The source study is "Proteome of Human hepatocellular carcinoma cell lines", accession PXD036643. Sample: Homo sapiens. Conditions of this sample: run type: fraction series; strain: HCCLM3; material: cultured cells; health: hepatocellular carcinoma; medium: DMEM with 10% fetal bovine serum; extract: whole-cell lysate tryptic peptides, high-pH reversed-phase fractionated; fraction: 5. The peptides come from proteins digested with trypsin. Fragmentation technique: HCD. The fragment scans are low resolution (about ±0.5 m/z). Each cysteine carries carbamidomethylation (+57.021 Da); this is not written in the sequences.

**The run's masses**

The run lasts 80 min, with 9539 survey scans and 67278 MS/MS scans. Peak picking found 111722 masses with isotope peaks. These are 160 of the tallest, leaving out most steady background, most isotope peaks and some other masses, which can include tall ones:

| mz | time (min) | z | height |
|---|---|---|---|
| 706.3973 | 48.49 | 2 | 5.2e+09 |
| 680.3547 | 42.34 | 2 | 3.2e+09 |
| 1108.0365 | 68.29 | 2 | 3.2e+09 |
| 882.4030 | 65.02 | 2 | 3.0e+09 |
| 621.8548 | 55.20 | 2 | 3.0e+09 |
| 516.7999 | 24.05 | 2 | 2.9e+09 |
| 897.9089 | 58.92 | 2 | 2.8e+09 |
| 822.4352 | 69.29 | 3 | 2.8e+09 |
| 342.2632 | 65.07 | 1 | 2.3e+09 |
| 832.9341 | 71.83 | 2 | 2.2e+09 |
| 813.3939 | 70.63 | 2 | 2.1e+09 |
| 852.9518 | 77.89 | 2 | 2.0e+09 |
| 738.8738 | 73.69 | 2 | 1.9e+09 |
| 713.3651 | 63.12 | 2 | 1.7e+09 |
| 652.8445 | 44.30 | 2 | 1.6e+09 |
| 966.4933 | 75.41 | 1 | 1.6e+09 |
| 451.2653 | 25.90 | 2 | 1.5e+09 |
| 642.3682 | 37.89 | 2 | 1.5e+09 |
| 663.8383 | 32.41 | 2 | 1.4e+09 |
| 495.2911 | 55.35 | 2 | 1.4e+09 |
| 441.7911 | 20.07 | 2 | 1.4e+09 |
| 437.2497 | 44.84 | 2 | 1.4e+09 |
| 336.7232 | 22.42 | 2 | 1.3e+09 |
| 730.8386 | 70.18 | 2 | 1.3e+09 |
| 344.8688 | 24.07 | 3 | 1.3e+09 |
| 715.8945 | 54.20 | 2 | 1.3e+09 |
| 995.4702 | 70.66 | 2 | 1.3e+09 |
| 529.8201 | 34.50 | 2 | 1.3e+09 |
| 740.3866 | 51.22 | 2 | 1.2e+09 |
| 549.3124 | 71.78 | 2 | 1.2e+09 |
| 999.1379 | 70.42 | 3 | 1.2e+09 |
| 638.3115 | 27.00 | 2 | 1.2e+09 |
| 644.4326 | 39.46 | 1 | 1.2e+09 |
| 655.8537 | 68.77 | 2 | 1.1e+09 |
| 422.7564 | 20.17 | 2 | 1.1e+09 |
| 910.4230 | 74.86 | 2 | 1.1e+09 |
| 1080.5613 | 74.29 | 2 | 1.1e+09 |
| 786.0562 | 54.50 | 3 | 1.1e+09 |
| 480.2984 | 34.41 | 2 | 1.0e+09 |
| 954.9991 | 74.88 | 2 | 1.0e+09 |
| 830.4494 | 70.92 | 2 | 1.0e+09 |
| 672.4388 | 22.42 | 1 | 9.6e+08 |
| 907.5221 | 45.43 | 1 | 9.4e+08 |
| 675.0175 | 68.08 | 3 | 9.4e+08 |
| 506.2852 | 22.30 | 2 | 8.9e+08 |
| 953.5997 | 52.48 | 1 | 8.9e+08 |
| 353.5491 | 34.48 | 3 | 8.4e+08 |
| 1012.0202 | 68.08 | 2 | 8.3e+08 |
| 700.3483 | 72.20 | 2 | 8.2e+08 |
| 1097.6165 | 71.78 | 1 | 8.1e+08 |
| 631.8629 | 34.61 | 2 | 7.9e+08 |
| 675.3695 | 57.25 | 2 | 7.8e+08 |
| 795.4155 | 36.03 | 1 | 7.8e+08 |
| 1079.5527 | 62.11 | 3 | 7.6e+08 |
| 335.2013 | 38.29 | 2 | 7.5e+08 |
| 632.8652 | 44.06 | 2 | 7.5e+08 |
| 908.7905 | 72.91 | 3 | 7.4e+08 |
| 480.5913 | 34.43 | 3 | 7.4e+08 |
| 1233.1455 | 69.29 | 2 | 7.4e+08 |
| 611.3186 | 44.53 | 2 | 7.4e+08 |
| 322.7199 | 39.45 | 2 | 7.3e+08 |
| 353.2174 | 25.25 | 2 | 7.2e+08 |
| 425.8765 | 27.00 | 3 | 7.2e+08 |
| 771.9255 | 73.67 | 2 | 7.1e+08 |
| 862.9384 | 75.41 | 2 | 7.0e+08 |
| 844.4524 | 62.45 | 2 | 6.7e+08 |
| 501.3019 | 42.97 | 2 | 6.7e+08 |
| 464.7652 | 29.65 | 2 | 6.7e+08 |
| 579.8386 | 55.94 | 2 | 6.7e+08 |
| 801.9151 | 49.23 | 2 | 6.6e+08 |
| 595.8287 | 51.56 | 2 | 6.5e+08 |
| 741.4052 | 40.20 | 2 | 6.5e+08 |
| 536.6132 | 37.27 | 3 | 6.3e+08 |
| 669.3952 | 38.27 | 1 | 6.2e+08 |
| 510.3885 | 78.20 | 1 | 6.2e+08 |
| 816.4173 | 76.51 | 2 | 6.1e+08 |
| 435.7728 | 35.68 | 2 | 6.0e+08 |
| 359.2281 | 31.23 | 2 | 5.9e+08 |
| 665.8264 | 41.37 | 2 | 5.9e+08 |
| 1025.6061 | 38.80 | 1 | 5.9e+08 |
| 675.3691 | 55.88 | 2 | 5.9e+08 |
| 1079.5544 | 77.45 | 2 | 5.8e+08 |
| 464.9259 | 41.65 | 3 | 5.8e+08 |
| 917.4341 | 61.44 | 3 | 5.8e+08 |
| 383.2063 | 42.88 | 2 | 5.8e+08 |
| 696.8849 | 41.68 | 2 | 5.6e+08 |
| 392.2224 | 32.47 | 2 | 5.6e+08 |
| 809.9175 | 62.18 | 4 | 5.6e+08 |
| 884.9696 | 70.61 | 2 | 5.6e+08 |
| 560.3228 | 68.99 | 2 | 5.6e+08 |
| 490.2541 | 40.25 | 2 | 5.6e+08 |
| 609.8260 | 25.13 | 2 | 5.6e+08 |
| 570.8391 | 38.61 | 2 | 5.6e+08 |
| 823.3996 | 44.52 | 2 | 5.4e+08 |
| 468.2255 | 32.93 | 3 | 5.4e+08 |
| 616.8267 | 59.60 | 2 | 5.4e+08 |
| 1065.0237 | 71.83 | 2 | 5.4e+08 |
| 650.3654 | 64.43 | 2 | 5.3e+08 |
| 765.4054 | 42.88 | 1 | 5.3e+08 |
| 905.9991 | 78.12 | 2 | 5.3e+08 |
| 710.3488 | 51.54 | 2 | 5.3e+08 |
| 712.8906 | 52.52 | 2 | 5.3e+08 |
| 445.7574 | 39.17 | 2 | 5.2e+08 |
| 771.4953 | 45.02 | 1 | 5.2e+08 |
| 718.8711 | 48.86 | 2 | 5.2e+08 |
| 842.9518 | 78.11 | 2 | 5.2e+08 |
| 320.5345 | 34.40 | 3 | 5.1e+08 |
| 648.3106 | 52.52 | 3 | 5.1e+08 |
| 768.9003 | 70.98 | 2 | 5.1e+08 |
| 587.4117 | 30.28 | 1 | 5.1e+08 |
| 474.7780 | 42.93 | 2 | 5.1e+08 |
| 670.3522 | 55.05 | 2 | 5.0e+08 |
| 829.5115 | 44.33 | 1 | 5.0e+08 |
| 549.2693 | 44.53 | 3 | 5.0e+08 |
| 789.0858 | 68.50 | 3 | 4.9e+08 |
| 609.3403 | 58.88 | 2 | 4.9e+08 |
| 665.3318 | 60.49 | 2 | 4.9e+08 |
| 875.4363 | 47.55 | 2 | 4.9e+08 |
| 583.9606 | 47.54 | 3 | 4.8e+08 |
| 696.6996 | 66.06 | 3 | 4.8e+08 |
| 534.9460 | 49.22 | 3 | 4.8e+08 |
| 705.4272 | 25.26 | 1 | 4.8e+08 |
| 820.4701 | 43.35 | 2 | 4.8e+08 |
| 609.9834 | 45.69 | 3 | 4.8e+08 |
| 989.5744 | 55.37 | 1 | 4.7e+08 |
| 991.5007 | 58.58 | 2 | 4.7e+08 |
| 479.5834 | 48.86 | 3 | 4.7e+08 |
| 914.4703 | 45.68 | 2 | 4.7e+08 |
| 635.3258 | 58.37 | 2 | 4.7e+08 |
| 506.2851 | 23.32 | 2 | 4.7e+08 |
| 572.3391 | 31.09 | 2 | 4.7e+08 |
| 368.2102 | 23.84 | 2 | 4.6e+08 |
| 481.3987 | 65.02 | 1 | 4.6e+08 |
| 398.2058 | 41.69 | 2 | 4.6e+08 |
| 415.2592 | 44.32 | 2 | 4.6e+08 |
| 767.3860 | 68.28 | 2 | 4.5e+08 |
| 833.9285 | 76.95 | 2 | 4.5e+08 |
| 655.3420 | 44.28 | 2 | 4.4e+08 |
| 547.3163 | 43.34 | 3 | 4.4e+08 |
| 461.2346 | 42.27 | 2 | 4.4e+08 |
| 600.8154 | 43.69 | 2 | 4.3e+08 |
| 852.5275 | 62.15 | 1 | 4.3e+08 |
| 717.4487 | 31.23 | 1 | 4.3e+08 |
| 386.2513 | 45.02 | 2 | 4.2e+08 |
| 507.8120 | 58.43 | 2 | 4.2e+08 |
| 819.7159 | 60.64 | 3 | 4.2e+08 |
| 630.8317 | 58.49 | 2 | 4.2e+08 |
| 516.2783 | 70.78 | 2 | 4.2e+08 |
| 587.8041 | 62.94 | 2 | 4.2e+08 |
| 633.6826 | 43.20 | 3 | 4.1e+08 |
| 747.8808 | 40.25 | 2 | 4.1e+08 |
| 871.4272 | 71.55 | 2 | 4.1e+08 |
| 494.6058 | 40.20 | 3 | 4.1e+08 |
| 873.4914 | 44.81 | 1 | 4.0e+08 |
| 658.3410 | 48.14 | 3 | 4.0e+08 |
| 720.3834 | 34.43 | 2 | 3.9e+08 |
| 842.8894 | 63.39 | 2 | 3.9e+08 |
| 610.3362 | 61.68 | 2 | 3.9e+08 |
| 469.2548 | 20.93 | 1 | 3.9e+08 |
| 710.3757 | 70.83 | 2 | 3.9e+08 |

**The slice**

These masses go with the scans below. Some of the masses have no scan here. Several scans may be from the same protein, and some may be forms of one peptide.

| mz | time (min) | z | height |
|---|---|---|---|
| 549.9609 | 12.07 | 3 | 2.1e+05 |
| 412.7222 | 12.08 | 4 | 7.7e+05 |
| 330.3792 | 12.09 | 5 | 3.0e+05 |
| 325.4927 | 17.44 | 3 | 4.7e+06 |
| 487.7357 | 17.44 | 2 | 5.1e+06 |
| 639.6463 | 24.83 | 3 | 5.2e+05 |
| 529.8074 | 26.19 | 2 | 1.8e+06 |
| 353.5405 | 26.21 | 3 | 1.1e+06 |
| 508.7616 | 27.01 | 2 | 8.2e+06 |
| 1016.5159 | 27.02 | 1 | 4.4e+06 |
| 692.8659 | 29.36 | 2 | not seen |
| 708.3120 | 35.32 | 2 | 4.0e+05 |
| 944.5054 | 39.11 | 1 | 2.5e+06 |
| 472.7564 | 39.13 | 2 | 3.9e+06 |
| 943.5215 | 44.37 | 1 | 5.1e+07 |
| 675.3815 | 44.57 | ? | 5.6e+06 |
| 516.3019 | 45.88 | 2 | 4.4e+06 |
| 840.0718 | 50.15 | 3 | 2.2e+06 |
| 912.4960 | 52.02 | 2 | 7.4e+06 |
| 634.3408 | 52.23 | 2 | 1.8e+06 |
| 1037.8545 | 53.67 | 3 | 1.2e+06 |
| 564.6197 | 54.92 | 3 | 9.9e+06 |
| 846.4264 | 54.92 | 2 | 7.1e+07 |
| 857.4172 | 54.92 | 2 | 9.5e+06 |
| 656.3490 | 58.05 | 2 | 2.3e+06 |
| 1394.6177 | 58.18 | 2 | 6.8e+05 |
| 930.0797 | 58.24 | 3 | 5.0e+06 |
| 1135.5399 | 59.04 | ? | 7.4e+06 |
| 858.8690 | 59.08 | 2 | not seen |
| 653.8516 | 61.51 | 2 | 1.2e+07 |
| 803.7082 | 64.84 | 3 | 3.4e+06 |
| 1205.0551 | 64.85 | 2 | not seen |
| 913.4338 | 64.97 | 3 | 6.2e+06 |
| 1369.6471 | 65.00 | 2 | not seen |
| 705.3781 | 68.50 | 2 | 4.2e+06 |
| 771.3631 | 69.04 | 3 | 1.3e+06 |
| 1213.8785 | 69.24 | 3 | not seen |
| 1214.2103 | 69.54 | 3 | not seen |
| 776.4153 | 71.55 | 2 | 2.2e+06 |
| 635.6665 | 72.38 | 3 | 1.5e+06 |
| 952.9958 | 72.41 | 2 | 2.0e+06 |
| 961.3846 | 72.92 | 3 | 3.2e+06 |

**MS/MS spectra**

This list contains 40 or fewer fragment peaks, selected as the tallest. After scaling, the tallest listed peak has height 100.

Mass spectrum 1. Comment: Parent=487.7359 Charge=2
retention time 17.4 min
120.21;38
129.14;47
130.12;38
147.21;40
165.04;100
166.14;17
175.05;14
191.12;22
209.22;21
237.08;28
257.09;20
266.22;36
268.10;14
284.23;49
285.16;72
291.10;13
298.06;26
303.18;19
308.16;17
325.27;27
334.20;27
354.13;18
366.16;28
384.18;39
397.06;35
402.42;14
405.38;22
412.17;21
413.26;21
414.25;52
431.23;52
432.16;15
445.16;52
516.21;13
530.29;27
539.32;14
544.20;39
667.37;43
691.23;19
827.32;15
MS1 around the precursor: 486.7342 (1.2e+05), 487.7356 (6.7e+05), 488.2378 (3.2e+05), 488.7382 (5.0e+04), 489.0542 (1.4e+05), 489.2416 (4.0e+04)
Putative peptide: FCHVFHK 0.99
Protein: Huntingtin-interacting protein 1 (HIP1, O00291)
Ions assigned:
y1 147.21
y2 284.23
y3 431.23
y4 530.29
y5 667.37
y5^2 334.20
y6 827.32
b2 308.16
b3 445.16
b4 544.20
b5 691.23
y1-H2O 129.14
b2-NH3 291.10
a4 516.21
y6^2 or y3-NH3 414.25
y3+i 432.16

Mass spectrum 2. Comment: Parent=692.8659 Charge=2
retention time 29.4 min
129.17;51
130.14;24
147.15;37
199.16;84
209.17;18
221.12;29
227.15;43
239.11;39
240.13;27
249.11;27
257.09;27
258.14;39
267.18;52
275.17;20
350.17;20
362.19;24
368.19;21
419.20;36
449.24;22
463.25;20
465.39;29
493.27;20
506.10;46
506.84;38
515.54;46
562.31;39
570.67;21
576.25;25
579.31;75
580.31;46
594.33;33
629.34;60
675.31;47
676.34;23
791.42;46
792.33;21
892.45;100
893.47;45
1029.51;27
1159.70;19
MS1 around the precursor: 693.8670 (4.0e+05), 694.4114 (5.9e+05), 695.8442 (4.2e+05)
Putative peptide: ILEHTVLCGSQK 0.99
Protein: Presequence protease, mitochondrial (PITRM1, Q5JRX3)
Ions assigned:
y1 147.15
y2 275.17
y3 362.19
y4 419.20
y5 579.31
y7 791.42
y8 892.45
y9 1029.51
y9^2 515.54
b2 227.15
b4 493.27
b5 594.33
y1-H2O 129.17
y2-H2O 257.09
y2-NH3 258.14
b2-H2O 209.17
b5-H2O 576.25
a2 199.16
a4 465.39
y6-NH3 or b6-H2O 675.31
y7+i 792.33
y8+i 893.47

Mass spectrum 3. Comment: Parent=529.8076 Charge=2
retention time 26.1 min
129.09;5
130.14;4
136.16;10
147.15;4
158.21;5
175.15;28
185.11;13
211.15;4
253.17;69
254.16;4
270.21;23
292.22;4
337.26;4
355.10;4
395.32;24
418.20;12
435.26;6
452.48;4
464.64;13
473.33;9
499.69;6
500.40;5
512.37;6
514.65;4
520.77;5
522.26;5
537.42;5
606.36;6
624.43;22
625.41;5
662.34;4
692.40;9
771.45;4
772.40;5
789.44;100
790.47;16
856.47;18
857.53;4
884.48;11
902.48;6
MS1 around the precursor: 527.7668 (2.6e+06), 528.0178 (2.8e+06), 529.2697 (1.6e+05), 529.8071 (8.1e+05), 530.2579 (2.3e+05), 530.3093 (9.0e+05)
Putative peptide: IRPGLSPYR 0.99
Protein: Neutral alpha-glucosidase AB (GANAB, Q14697)
Ions assigned:
y1 175.15
y3 435.26
y4 522.26
y6 692.40
y7 789.44
y7^2 395.32
y8^2 473.33
b2 270.21
b5 537.42
b6 624.43
b8 884.48
y1-NH3 158.21
y3-NH3 418.20
y7-H2O 771.45
y7-NH3 772.40
b2-NH3 253.17
b6-H2O 606.36
a8 856.47
immonium Y 136.16
b6+i 625.41
y7+i 790.47

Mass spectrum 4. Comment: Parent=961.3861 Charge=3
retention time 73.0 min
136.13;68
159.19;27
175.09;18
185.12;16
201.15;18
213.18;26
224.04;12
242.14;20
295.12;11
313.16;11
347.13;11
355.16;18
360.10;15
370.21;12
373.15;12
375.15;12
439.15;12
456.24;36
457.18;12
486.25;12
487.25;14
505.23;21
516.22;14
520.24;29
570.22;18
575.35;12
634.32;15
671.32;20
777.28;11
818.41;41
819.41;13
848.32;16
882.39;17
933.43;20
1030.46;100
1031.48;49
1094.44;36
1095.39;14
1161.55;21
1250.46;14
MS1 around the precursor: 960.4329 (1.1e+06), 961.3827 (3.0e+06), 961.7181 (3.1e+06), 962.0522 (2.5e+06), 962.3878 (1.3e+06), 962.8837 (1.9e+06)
Putative peptide: DGSDYEGWCWPGSAGYPDFTNPTM(ox)R 0.90
Protein: Neutral alpha-glucosidase AB (GANAB, Q14697)
Ions assigned:
y1 175.09
y4 520.24
y5 634.32
y7 882.39
y9 1094.44
b4 375.15
b3-H2O 242.14
a4 347.13
immonium Y 136.13
immonium W 159.19
y9+i 1095.39

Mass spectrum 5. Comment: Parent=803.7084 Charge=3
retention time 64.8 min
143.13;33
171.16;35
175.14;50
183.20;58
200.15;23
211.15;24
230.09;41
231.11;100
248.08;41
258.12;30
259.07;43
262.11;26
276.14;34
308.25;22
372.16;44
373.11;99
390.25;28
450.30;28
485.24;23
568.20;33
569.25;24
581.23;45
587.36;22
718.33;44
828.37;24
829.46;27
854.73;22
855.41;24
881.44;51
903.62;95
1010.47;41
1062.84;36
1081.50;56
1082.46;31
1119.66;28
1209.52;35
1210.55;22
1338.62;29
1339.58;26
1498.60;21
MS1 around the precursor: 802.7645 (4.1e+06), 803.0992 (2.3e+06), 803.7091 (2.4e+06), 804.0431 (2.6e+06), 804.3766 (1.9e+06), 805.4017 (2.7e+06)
Putative peptide: QFNLTPPICEQAEYHMFQR 0.99
Protein: Voltage-gated potassium channel subunit beta-2 (KCNAB2, Q13303)
Ions assigned:
y1 175.14
y3 450.30
y4 581.23
y5 718.33
y6 881.44
y7 1010.47
y8 1081.50
y9 1209.52
y10 1338.62
y11 1498.60
y13^2 854.73
y14^2 903.62
b2 276.14
b3 390.25
b2-H2O 258.12
b2-NH3 259.07
b3-H2O 372.16
b4-H2O 485.24
b5-NH3 587.36
a2 248.08
y8+i 1082.46
y9+i 1210.55
y10+i 1339.58

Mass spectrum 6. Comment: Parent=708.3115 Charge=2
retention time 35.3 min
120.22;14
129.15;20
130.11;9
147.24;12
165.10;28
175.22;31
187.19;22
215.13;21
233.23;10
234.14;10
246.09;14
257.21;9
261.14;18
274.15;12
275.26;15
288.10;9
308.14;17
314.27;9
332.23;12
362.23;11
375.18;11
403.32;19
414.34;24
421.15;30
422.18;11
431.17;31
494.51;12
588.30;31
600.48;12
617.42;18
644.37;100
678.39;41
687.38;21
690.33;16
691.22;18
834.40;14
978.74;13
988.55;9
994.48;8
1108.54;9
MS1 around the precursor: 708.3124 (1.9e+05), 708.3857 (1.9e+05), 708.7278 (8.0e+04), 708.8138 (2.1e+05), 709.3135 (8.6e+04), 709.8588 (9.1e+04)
Putative peptide: FCNCFVGQAGQK 0.99
Protein: Phospholipase A-2-activating protein (PLAA, Q9Y263)
Ions assigned:
y1 147.24
y2 275.26
y3 332.23
y4 403.32
y6 588.30
y7 687.38
y8 834.40
y9 994.48
y10 1108.54
b2 308.14
y1-H2O 129.15
y2-H2O 257.21
y3-H2O 314.27

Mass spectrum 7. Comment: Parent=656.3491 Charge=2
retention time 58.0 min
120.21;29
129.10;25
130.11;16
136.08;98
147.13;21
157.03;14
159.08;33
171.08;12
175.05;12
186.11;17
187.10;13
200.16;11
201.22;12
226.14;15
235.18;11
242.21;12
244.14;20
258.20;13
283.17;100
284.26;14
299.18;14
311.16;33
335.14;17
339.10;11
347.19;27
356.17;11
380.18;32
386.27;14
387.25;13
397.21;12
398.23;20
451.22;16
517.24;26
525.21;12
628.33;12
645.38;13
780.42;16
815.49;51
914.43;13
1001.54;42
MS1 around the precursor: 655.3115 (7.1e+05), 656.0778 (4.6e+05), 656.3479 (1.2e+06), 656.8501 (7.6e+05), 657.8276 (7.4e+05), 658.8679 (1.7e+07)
Putative peptide: YFSVGLQGIAEK 0.99
Protein: Presequence protease, mitochondrial (PITRM1, Q5JRX3)
Ions assigned:
y1 147.13
y3 347.19
y5 517.24
y6 645.38
y8 815.49
y9 914.43
y10 1001.54
b2 311.16
b3 398.23
y1-H2O 129.10
y2-H2O 258.20
y6-NH3 628.33
b3-H2O 380.18
a2 283.17
immonium F 120.21

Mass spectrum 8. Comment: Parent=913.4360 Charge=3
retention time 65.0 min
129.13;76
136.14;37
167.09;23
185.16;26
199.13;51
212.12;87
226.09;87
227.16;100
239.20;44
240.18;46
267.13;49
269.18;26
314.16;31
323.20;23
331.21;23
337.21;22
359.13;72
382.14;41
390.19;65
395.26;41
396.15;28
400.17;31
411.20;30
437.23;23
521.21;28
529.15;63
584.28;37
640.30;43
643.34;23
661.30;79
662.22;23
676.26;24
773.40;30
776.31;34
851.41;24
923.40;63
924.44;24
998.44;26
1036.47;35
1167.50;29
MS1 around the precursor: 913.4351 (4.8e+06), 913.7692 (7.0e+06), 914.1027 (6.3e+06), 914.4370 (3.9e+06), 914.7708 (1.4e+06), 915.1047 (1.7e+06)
Putative peptide: ASQKPQPNFPSPEYMIFDHEFTK 0.90
Protein: General vesicular transport factor p115 (USO1, O60763)
Ions assigned:
y3 395.26
y5 661.30
y5^2 331.21
y6 776.31
y7 923.40
y8 1036.47
y9 1167.50
y9^2 584.28
b8 851.41
b9 998.44
y1-H2O 129.13
y5-H2O 643.34
b3-H2O 269.18
b6 or b12^2 640.30
immonium Y 136.14
y5+i 662.22
y7+i 924.44

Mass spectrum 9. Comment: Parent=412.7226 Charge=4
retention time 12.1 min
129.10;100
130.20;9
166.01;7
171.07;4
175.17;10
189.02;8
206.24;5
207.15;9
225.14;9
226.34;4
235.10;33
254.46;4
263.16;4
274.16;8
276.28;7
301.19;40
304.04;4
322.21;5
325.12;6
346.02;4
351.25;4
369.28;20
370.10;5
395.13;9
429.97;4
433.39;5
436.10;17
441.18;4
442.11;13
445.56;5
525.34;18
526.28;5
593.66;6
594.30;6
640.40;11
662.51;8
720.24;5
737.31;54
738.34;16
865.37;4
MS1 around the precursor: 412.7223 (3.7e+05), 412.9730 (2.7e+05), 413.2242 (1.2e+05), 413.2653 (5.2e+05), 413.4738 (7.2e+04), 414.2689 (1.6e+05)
Putative peptide: VKPHSSFKPDNHVR 0.99
Protein: Protein PRRC2C (PRRC2C, Q9Y520)
Ions assigned:
y1 175.17
y2 274.16
y3^2 206.24
y4 525.34
y4^2 263.16
y5 640.40
y6 737.31
y7 865.37
y7^2 433.39
y11^2 662.51
y11^3 442.11
b3 325.12
y11-H2O^3 436.10
y6^2 or b10-H2O^3 369.28
y4+i 526.28
y6+i 738.34

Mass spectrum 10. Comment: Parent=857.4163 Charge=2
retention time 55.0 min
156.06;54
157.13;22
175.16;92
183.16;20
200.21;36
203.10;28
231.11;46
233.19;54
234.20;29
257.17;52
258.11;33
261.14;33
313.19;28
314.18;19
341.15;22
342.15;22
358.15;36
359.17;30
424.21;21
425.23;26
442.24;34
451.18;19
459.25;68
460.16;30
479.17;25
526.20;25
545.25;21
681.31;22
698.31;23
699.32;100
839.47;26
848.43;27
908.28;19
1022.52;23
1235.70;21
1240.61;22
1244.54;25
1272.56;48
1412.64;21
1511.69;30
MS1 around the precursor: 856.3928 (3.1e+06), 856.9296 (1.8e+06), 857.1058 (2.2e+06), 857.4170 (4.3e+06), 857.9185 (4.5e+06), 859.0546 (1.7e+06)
Putative peptide: AQQEFAAGVFSNPAVR + a sodium ion in place of a proton (+21.982 Da) (site open) 0.20; ERQTGAAADM(ox)PQPAVR 0.20; other 0.60
Protein: Secretory carrier-associated membrane protein 3 (SCAMP3, O14828), if the peptide is right
Ions assigned, assuming the first:
y1 175.16
y4 442.24
y11^2 545.25
y12 1235.70
b2 200.21
b4 479.17
b12 1272.56
y2-NH3 257.17
y4-H2O 424.21
y4-NH3 425.23
b2-NH3 183.16
a4 451.18
a12 1244.54
a14 1412.64
precursor-H2O^2 848.43

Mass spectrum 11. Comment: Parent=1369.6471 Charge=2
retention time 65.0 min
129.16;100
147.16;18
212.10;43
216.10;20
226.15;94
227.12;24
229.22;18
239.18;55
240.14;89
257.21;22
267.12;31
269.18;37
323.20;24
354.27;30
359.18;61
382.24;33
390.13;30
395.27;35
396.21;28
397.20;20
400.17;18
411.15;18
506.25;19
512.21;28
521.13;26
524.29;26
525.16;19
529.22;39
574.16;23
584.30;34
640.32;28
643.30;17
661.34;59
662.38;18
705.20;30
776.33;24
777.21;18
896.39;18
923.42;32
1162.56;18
Same neutral mass as scan 8, in a different charge state and at about the same time. The peaks in common include scan 8's y3, y5, y6 and y7.
Putative peptide: ASQKPQPNFPSPEYMIFDHEFTK 0.90
Protein: General vesicular transport factor p115 (USO1, O60763)
Ions assigned:
y1 147.16
y3 395.27
y4 524.29
y5 661.34
y6 776.33
y7 923.42
y19^2 1162.56
b5 512.21
b6 640.32
y1-H2O 129.16
y4-H2O 506.25
y5-H2O 643.30
b3-H2O 269.18
y5+i 662.38

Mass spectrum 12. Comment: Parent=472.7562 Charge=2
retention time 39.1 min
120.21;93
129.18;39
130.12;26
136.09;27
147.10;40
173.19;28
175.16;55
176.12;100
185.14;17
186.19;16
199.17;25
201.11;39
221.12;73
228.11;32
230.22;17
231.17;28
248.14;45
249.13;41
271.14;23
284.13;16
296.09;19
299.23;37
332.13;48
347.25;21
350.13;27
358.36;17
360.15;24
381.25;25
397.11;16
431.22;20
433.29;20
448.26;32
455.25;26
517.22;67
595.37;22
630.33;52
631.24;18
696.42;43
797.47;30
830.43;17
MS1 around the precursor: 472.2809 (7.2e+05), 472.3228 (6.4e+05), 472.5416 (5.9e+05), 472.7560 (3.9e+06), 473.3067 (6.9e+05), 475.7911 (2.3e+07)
Putative peptide: FTTFTVTK 0.99
Protein: Caveolin-1 (CAV1, Q03135)
Ions assigned:
y1 147.10
y2 248.14
y3 347.25
y4 448.26
y5 595.37
y6 696.42
y7 797.47
b3 350.13
y1-H2O 129.18
y2-H2O 230.22
y4-NH3 431.22
b3-H2O 332.13
a2 221.12
b2-H2O or y2-NH3 231.17

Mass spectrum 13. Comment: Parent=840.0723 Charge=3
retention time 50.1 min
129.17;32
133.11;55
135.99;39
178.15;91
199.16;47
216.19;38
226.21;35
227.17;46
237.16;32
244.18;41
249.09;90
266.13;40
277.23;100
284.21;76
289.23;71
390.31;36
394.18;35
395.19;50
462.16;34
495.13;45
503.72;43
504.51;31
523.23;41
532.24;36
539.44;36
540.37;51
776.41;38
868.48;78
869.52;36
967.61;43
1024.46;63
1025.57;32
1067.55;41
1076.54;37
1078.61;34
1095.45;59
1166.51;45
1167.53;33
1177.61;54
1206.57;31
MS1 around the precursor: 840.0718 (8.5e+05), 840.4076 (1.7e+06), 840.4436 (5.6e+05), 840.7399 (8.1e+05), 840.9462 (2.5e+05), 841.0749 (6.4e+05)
Putative peptide: CQNEQLQTAVTQQVSQIQQHK and a sodium ion in place of a proton (+21.982 Da), position not fixed by the fragments 0.40; other 0.60
Protein: General vesicular transport factor p115 (USO1, O60763), if the peptide is right
Ions assigned:
y2 284.21
y4 540.37
y7 868.48
y8 967.61
b2 289.23
b8 1024.46
b9 1095.45
b13^2 776.41
y1-H2O 129.17
a1 133.11
b8+i 1025.57

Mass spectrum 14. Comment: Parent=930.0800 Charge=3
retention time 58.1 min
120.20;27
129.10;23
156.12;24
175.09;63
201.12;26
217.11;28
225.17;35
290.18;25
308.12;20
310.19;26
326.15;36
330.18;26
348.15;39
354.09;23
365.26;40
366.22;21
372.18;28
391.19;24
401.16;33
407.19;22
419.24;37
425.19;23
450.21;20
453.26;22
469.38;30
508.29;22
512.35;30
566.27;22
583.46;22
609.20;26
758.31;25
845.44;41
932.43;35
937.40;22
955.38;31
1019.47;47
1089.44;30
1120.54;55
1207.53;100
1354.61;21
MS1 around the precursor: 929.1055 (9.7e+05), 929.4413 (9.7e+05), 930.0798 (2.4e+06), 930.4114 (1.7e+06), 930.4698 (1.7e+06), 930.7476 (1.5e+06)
Putative peptide: SHTVTTTASSFAENFSTSSSSFAYDR 0.99
Protein: CKLF-like MARVEL transmembrane domain-containing protein 8 (CMTM8, Q8IZV2)
Ions assigned:
y1 175.09
y2 290.18
y3 453.26
y6 758.31
y7 845.44
y8 932.43
y9 1019.47
y11 1207.53
y12 1354.61
b2 225.17
b3 326.15
b4 425.19
b3-H2O 308.12
b4-H2O 407.19
b5-H2O 508.29
b10-H2O 955.38
y10 or b11 1120.54
immonium F 120.20

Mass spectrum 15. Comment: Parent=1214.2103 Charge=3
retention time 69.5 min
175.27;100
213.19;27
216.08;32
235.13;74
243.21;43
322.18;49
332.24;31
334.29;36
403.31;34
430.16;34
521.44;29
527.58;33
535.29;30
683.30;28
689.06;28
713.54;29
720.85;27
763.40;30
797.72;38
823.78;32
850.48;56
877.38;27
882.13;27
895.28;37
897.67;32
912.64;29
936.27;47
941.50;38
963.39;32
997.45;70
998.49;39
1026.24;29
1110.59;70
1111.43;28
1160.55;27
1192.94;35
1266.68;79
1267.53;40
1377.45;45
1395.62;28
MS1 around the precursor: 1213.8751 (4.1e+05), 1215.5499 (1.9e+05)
Putative peptide: TGGM(ox)SASPHVLPDDSHMDTYEQGVLFSSLCLDR with an M+2 precursor 0.85; other 0.15
Protein: Presequence protease, mitochondrial (PITRM1, Q5JRX3)
Ions assigned:
y1 175.27
y3 403.31
y6 763.40
y7 850.48
y8 997.45
y9 1110.59
b3 216.08
b6 521.44
b10 941.50
b29^3 1026.24
y12-H2O^2 689.06
y11 or b13 1266.68
y8+i 998.49
y9+i 1111.43

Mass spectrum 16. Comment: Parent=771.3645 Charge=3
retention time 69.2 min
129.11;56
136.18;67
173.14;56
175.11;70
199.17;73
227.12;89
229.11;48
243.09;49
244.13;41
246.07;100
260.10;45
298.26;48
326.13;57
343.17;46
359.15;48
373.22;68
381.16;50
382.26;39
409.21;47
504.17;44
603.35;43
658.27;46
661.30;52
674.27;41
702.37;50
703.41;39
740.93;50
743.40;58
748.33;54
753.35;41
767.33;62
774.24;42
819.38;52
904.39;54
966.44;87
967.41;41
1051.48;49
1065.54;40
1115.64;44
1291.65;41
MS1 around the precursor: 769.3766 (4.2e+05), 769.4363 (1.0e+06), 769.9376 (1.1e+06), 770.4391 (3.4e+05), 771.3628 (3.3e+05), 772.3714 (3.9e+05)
Putative peptide: CIVMVCEQPEVFASACALAR with an M+1 precursor 0.90
Protein: Probable aminopeptidase NPEPL1 (NPEPL1, Q8NDH3)
Ions assigned:
y1 175.11
y2 246.07
y3 359.15
y6 661.30
y7 748.33
y8 819.38
y9 966.44
y10 1065.54
y12 1291.65
y16^2 904.39
b3 373.22
b4 504.17
b5 603.35
y9+i 967.41

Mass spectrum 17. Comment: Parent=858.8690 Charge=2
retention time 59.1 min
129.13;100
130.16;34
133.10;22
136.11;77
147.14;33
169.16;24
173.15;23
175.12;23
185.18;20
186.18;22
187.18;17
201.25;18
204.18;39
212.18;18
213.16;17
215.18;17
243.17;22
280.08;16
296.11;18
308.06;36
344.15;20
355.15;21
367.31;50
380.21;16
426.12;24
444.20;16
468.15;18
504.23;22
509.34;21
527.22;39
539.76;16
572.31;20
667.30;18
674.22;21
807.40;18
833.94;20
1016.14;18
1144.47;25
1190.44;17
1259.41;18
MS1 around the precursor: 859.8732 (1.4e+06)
Putative peptide: KTVEDYFCFCYGK 0.99
Protein: General transcription factor II-I (GTF2I, P78347)
Ions assigned:
y1 147.14
y2 204.18
y3 367.31
y4 527.22
y5 674.22
y8 1144.47
y9 1259.41
b9 1190.44
y1-H2O 129.13
y2-H2O 186.18
b2-H2O 212.18
immonium Y 136.11

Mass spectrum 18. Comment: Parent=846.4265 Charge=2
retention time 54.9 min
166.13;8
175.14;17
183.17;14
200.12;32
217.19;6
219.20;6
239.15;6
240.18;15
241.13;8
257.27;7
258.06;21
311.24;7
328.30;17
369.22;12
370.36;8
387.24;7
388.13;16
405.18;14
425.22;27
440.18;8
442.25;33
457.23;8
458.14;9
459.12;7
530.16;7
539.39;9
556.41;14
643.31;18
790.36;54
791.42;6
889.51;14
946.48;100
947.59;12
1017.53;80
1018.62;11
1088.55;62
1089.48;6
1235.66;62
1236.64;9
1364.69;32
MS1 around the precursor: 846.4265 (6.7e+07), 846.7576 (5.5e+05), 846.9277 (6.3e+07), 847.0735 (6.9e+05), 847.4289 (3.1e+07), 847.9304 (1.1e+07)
Putative peptide: AQQEFAAGVFSNPAVR 0.99
Protein: Secretory carrier-associated membrane protein 3 (SCAMP3, O14828)
Ions assigned:
y1 175.14
y4 442.25
y5 556.41
y6 643.31
y7 790.36
y8 889.51
y9 946.48
y10 1017.53
y11 1088.55
y12 1235.66
y13 1364.69
b2 200.12
b3 328.30
b4 457.23
y2-NH3 257.27
y4-NH3 425.22
y5-NH3 539.39
b2-NH3 183.17
b3-NH3 311.24
b4-NH3 440.18
y7+i 791.42
y9+i 947.59
y10+i 1018.62
y11+i 1089.48
y12+i 1236.64

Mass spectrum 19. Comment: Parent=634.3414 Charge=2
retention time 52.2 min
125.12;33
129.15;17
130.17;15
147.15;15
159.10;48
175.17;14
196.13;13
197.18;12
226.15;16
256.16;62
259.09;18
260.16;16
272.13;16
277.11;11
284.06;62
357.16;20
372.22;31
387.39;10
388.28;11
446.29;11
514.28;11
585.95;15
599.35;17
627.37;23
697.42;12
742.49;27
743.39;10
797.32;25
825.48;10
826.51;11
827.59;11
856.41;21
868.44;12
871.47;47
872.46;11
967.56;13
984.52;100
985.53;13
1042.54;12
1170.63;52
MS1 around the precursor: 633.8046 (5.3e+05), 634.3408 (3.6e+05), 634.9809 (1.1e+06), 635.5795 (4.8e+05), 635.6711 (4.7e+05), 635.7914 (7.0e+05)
Putative peptide: PKGSEM(ox)KYALK 0.25; N(deam)KKPGEGSKGHK 0.25; other 0.50
Ions assigned, assuming the first:
y1 147.15
y2 260.16
y8 985.53
y9 1042.54
y10 1170.63
y10^2 585.95
b2 226.15
y1-H2O 129.15
y8-H2O 967.56

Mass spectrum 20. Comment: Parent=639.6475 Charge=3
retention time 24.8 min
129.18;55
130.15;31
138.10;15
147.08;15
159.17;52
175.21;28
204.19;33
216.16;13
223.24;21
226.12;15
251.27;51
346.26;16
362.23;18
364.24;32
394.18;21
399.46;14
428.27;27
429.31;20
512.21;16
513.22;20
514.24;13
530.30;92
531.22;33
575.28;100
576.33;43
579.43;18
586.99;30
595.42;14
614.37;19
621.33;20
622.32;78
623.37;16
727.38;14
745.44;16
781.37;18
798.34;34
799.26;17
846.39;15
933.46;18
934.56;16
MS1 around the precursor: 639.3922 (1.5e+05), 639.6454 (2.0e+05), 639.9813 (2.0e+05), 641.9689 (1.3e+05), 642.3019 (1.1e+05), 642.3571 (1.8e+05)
Putative peptide: CGSAHTLAWSTSKPASAGK 0.99
Protein: E3 ubiquitin-protein ligase HERC2 (HERC2, O95714)
Ions assigned:
y1 147.08
y2 204.19
y3^2 138.10
y4 362.23
y6 530.30
y8 745.44
y9 846.39
y10 933.46
b5 513.22
b6 614.37
b7 727.38
b7^2 364.24
b8 798.34
y1-H2O 129.18
y6-H2O 512.21
b12-H2O^2 621.33
b11^2 or y12-H2O^2 586.99
immonium W 159.17
y6+i 531.22
b8+i 799.26

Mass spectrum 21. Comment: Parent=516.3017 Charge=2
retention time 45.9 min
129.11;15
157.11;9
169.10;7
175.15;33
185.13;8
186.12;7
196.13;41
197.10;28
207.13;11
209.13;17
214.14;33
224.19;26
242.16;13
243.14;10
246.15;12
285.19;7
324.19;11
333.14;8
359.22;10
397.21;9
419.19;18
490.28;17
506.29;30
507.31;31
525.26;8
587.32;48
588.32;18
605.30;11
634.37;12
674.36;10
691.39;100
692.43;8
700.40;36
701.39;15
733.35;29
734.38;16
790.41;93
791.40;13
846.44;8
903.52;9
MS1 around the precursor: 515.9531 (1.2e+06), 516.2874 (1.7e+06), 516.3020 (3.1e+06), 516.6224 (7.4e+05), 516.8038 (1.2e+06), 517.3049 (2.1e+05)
Putative peptide: QLVGQFIAR 0.99
Protein: Programmed cell death protein 4 (PDCD4, Q53EL6)
Ions assigned:
y1 175.15
y2 246.15
y3 359.22
y4 506.29
y5 634.37
y6 691.39
y7 790.41
y8 903.52
b2 242.16
y1-H2O 157.11
y6-NH3 674.36
b2-H2O 224.19
b3-NH3 324.19
a2 214.14
precursor-H2O^2 507.31
y6+i 692.43
y7+i 791.40

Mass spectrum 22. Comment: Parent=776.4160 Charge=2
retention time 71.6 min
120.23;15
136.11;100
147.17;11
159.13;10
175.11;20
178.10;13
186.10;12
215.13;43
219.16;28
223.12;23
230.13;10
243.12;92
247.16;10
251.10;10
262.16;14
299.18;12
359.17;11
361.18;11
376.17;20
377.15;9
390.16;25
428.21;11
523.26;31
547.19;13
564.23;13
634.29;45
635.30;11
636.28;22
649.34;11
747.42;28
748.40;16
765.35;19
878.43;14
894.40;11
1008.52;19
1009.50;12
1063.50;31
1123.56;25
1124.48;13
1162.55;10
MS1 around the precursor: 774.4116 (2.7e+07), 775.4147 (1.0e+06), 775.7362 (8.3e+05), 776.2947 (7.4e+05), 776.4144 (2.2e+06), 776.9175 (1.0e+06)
Putative peptide: AASLEAVSYAIDTLK 0.90
Protein: Molybdopterin synthase catalytic subunit (MOCS2, O96007)
Ions assigned:
y1 147.17
y3 361.18
b3 230.13
y2-NH3 243.12
y10-NH3 1063.50
immonium Y 136.11

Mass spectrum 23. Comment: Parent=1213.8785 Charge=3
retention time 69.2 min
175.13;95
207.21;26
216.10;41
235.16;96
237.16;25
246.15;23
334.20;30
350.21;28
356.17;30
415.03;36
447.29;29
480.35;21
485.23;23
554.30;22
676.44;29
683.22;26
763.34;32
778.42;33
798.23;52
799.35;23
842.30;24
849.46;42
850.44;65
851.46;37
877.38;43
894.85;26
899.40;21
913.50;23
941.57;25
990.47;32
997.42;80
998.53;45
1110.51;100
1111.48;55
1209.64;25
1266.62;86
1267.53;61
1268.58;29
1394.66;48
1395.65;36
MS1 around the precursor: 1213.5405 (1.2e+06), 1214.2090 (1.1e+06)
Putative peptide: TGGM(ox)SASPHVLPDDSHMDTYEQGVLFSSLCLDR with an M+1 precursor 0.85; other 0.15
Protein: Presequence protease, mitochondrial (PITRM1, Q5JRX3)
Ions assigned:
y1 175.13
y5 676.44
y6 763.34
y7 850.44
y8 997.42
y9 1110.51
y10 1209.64
y11 1266.62
y12 1394.66
b3 216.10
b9 842.30
b10 941.57
a10 913.50
y7+i 851.46
y8+i 998.53
y9+i 1111.48
y11+i 1267.53
y12+i 1395.65

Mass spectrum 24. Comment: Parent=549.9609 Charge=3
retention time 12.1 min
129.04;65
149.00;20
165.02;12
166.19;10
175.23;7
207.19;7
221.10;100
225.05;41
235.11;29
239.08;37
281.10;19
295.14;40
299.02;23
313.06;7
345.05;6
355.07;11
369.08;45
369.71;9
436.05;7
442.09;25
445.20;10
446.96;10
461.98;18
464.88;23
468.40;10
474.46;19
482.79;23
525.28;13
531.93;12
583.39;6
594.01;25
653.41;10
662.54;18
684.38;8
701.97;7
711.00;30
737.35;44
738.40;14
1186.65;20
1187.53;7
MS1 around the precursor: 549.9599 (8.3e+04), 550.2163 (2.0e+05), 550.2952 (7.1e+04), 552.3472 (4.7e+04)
The same neutral mass as scan 9, at another charge and at about the same time. Recurring here: that scan's y1, y4, y6, y11^2 and y11^3.
Putative peptide: VKPHSSFKPDNHVR 0.90
Protein: Protein PRRC2C (PRRC2C, Q9Y520)
Ions assigned:
y1 175.23
y4 525.28
y6 737.35
y6^2 369.08
y10 1186.65
y10^2 594.01
y11^2 662.54
y11^3 442.09
y12^2 711.00
y12^3 474.46
y11-H2O^2 653.41
y11-H2O^3 436.05
y12-H2O^2 701.97
b4-NH3 445.20
y6+i 738.40
y10+i 1187.53

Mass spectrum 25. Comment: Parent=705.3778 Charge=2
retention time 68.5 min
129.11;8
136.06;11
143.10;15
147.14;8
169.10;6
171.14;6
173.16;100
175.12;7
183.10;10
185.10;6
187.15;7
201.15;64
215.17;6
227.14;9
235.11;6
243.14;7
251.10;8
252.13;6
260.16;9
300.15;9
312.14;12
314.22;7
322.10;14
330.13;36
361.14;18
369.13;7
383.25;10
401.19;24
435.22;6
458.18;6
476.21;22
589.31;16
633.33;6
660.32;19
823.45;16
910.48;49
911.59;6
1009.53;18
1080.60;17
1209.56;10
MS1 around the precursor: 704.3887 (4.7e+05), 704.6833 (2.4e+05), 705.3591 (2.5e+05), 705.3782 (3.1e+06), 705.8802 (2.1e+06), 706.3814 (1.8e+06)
Putative peptide: SLEAVSYAIDTLK 0.99
Protein: Molybdopterin synthase catalytic subunit (MOCS2, O96007)
Ions assigned:
y1 147.14
y2 260.16
y3 361.14
y4 476.21
y5 589.31
y6 660.32
y7 823.45
y8 910.48
y9 1009.53
y10 1080.60
y11 1209.56
b2 201.15
b3 330.13
b4 401.19
y1-H2O 129.11
y2-NH3 243.14
y4-H2O 458.18
b2-H2O 183.10
b3-H2O 312.14
b4-H2O 383.25
a2 173.16
immonium Y 136.06
y8+i 911.59

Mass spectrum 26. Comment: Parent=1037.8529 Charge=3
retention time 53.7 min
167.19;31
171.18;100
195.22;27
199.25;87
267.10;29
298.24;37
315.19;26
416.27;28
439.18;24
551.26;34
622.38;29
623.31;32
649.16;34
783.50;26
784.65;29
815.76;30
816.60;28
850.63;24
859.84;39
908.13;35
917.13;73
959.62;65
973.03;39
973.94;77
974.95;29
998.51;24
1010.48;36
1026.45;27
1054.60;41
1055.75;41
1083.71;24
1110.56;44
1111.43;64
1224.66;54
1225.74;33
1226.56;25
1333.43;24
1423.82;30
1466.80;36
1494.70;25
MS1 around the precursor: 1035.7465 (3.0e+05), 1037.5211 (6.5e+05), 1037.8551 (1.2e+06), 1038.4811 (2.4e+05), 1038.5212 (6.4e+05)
Putative peptide: VVVLESRPTENPTAHSNLYILAGHENSY with an M+1 precursor 0.35; other 0.65
Protein: Mitogen-activated protein kinase kinase kinase kinase 5 (MAP4K5, Q9Y4K4), if the peptide is right
Ions assigned:
y5 649.16
b2 199.25
b3 298.24
b7 783.50
b10 1110.56
b11 1224.66
b16^2 859.84
b18^2 973.03
b19^2 1054.60
b20^2 1111.43
b16-H2O^2 850.63
a2 171.18
b15^2 or b23-H2O^3 815.76
b11+i 1225.74

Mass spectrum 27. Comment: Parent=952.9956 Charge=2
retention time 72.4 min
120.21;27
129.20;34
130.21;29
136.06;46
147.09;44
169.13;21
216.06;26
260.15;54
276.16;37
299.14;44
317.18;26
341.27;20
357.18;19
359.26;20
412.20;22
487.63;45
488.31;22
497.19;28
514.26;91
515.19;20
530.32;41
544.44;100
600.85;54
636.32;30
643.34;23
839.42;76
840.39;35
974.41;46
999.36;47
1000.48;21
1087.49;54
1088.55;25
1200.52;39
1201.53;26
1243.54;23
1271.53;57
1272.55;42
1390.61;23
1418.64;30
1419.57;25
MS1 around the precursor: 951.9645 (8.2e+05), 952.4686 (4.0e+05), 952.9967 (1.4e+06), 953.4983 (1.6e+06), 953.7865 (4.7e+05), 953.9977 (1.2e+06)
Putative peptide: CGDDLRQELLAFQVLK 0.99
Protein: Phosphatidylinositol 4-kinase beta (PI4KB, Q9UBF8)
Ions assigned:
y1 147.09
y2 260.15
y3 359.26
b8 974.41
b8^2 487.63
b9 1087.49
b9^2 544.44
b10 1200.52
b10^2 600.85
b11 1271.53
b11^2 636.32
b12 1418.64
y3-H2O 341.27
a11 1243.54
a12 1390.61
immonium F 120.21
b9+i 1088.55
b10+i 1201.53
b11+i 1272.55
b12+i 1419.57

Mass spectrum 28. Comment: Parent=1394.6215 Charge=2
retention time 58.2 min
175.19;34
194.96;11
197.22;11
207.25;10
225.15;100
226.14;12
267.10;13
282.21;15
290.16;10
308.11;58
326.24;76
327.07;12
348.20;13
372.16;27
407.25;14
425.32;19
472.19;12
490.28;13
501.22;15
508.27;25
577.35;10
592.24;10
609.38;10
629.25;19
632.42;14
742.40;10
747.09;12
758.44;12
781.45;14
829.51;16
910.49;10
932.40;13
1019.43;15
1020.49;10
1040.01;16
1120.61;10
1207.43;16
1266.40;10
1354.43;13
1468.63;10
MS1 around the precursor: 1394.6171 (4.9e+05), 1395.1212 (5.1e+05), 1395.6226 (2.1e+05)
The same neutral mass as scan 14, at another charge and at about the same time. Recurring here: scan 14's b4, y1, y2, y6, y8, y9, y11 and y12.
Putative peptide: SHTVTTTASSFAENFSTSSSSFAYDR 0.90
Protein: CKLF-like MARVEL transmembrane domain-containing protein 8 (CMTM8, Q8IZV2)
Ions assigned:
y1 175.19
y2 290.16
y6 758.44
y8 932.40
y9 1019.43
y11 1207.43
y12 1354.43
y13 1468.63
b2 225.15
b3 326.24
b4 425.32
b2-H2O 207.25
b3-H2O 308.11
b4-H2O 407.25
b5-H2O 508.27
b6-H2O 609.38
b8-H2O 781.45
a2 197.22
b11 or y10 1120.61
y9+i 1020.49

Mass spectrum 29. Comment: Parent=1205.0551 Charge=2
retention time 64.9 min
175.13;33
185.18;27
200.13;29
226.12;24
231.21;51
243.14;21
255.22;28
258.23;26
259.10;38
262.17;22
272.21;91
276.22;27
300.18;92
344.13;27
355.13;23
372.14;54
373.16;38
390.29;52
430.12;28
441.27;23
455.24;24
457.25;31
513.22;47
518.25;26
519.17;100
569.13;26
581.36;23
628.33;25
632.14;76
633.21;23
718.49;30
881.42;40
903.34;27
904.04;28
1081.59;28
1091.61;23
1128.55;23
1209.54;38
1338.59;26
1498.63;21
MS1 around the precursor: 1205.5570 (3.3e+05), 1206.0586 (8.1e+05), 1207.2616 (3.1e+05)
The same neutral mass as scan 5, at another charge and at about the same time. The peaks in common include that scan's y4, y5, y6, y8, y9, y10, y11 and y14^2.
Putative peptide: QFNLTPPICEQAEYHMFQR 0.99
Protein: Voltage-gated potassium channel subunit beta-2 (KCNAB2, Q13303)
Ions assigned:
y1 175.13
y4 581.36
y5 718.49
y6 881.42
y8 1081.59
y9 1209.54
y10 1338.59
y11 1498.63
y14^2 903.34
b2 276.22
b3 390.29
b2-H2O 258.23
b2-NH3 259.10
b3-H2O 372.14

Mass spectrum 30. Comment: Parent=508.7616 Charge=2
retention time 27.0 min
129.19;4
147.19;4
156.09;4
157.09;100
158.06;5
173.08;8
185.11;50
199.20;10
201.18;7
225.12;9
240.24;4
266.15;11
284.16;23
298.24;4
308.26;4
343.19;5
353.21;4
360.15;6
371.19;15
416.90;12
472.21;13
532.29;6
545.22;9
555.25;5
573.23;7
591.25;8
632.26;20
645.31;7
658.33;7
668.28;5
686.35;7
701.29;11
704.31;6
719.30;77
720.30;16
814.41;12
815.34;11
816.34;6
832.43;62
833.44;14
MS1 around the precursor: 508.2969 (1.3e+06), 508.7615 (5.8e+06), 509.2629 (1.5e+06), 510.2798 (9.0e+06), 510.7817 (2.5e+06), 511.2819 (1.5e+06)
Putative peptide: ALLSCTSHK 0.99
Protein: Aldo-keto reductase family 1 member B1 (AKR1B1, P15121)
Ions assigned:
y1 147.19
y2 284.16
y3 371.19
y4 472.21
y5 632.26
y6 719.30
y6^2 360.15
y7 832.43
y7^2 416.90
b2 185.11
b3 298.24
b5 545.22
y2-H2O 266.15
y3-H2O 353.21
y6-H2O 701.29
y7-H2O 814.41
a2 157.09
y6+i 720.30
y7+i 833.44

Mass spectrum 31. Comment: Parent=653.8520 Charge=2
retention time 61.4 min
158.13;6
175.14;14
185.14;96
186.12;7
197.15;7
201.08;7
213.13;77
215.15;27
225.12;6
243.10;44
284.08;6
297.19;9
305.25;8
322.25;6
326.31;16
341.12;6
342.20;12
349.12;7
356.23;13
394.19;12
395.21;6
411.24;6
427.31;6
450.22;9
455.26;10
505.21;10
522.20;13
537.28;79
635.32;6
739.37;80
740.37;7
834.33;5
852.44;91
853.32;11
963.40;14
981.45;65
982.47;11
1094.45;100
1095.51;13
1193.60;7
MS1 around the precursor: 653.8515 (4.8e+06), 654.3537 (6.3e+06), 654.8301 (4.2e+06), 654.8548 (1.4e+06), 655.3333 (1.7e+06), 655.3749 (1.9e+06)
Putative peptide: LVLELSDSGAFR 0.99
Protein: Adipocyte plasma membrane-associated protein (APMAP, Q9HDC9)
Ions assigned:
y1 175.14
y2 322.25
y4 450.22
y5 537.28
y7 739.37
y8 852.44
y9 981.45
y10 1094.45
y11 1193.60
b2 213.13
b3 326.31
b4 455.26
y1-NH3 158.13
y2-NH3 305.25
y6-NH3 635.32
y8-H2O 834.33
y9-H2O 963.40
a2 185.14
a4 427.31
y7+i 740.37
y8+i 853.32
y9+i 982.47
y10+i 1095.51

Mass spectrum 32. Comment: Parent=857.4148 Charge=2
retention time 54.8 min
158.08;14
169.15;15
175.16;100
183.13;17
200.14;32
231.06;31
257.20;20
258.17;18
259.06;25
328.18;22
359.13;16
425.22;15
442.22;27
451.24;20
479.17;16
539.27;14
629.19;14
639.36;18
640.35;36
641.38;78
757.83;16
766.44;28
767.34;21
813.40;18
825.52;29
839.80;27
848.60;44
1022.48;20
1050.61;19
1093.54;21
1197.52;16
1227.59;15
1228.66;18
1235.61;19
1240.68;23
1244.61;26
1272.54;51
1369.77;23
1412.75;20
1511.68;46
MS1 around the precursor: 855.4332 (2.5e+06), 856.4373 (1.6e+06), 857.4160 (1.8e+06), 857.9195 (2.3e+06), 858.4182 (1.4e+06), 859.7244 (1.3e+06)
Putative peptide: AQQEFAAGVFSNPAVR with a sodium ion in place of a proton (+21.982 Da); the site is not settled 0.40; other 0.60
Protein: Secretory carrier-associated membrane protein 3 (SCAMP3, O14828), if the peptide is right
Ions assigned:
y1 175.16
y4 442.22
y12 1235.61
y14^2 757.83
b2 200.14
b3 328.18
b4 479.17
b8 825.52
b12 1272.54
y1-NH3 158.08
y2-NH3 257.20
y4-NH3 425.22
y5-NH3 539.27
b2-NH3 183.13
a4 451.24
a12 1244.61
a14 1412.75
b13 or y13-NH3 1369.77
precursor-H2O^2 848.60

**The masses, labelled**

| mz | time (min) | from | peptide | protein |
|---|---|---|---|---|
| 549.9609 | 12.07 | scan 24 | VKPHSSFKPDNHVR | PRRC2C |
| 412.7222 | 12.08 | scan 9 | VKPHSSFKPDNHVR | PRRC2C |
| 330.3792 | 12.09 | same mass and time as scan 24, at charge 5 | VKPHSSFKPDNHVR | PRRC2C |
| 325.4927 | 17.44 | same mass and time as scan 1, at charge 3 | FCHVFHK | HIP1 |
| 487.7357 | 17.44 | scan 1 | FCHVFHK | HIP1 |
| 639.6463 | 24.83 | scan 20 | CGSAHTLAWSTSKPASAGK | HERC2 |
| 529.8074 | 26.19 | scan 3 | IRPGLSPYR | GANAB |
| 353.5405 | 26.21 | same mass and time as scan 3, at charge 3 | IRPGLSPYR | GANAB |
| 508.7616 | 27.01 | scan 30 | ALLSCTSHK | AKR1B1 |
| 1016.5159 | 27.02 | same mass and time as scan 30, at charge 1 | ALLSCTSHK | AKR1B1 |
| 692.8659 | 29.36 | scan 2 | ILEHTVLCGSQK | PITRM1 |
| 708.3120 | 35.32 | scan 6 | FCNCFVGQAGQK | PLAA |
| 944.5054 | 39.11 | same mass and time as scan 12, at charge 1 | FTTFTVTK | CAV1 |
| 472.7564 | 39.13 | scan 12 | FTTFTVTK | CAV1 |
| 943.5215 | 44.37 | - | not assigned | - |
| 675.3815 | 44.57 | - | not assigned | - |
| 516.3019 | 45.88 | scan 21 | QLVGQFIAR | PDCD4 |
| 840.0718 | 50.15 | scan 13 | CQNEQLQTAVTQQVSQIQQHK and a sodium ion in place of a proton (+21.982 Da), position not fixed by the fragments (only a guess) | USO1, if the peptide is right |
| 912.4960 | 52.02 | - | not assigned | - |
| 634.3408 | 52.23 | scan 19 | PKGSEM(ox)KYALK (only a guess) | - |
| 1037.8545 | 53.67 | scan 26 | VVVLESRPTENPTAHSNLYILAGHENSY with an M+1 precursor (only a guess) | MAP4K5, if the peptide is right |
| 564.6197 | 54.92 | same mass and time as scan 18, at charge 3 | AQQEFAAGVFSNPAVR | SCAMP3 |
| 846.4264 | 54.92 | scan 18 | AQQEFAAGVFSNPAVR | SCAMP3 |
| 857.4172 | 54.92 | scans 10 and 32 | AQQEFAAGVFSNPAVR + a sodium ion in place of a proton (+21.982 Da) (site open) (only a guess) | SCAMP3, if the peptide is right |
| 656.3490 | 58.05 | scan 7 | YFSVGLQGIAEK | PITRM1 |
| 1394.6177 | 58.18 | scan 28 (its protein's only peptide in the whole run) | SHTVTTTASSFAENFSTSSSSFAYDR | CMTM8 (rests on one peptide) |
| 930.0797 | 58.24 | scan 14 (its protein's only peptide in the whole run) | SHTVTTTASSFAENFSTSSSSFAYDR | CMTM8 (rests on one peptide) |
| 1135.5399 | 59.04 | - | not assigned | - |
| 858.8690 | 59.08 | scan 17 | KTVEDYFCFCYGK | GTF2I |
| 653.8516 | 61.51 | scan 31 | LVLELSDSGAFR | APMAP |
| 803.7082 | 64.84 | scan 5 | QFNLTPPICEQAEYHMFQR | KCNAB2 |
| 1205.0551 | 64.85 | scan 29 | QFNLTPPICEQAEYHMFQR | KCNAB2 |
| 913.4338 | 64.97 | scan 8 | ASQKPQPNFPSPEYMIFDHEFTK | USO1 |
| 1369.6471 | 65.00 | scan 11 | ASQKPQPNFPSPEYMIFDHEFTK | USO1 |
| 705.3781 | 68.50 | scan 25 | SLEAVSYAIDTLK | MOCS2 |
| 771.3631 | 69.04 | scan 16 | CIVMVCEQPEVFASACALAR with an M+1 precursor | NPEPL1 |
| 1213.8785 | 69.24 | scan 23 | TGGM(ox)SASPHVLPDDSHMDTYEQGVLFSSLCLDR with an M+1 precursor | PITRM1 |
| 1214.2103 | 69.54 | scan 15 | TGGM(ox)SASPHVLPDDSHMDTYEQGVLFSSLCLDR with an M+2 precursor | PITRM1 |
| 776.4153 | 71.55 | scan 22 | AASLEAVSYAIDTLK | MOCS2 |
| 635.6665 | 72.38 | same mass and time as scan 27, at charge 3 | CGDDLRQELLAFQVLK | PI4KB |
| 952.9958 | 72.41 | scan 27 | CGDDLRQELLAFQVLK | PI4KB |
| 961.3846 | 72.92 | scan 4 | DGSDYEGWCWPGSAGYPDFTNPTM(ox)R | GANAB |

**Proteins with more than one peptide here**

- Scans 2, 7, 15 and 23: 3 peptides of Presequence protease, mitochondrial (PITRM1, Q5JRX3). These scans cover residues 105-116, 388-399 and 643-675 of its 1037 residues.
- Scans 3 and 4: 2 peptides of Neutral alpha-glucosidase AB (GANAB, Q14697). These scans cover residues 53-61 and 494-518 of its 944 residues.
- Scans 22 and 25: 2 peptides of Molybdopterin synthase catalytic subunit (MOCS2, O96007). These scans cover residues 145-159 of its 188 residues.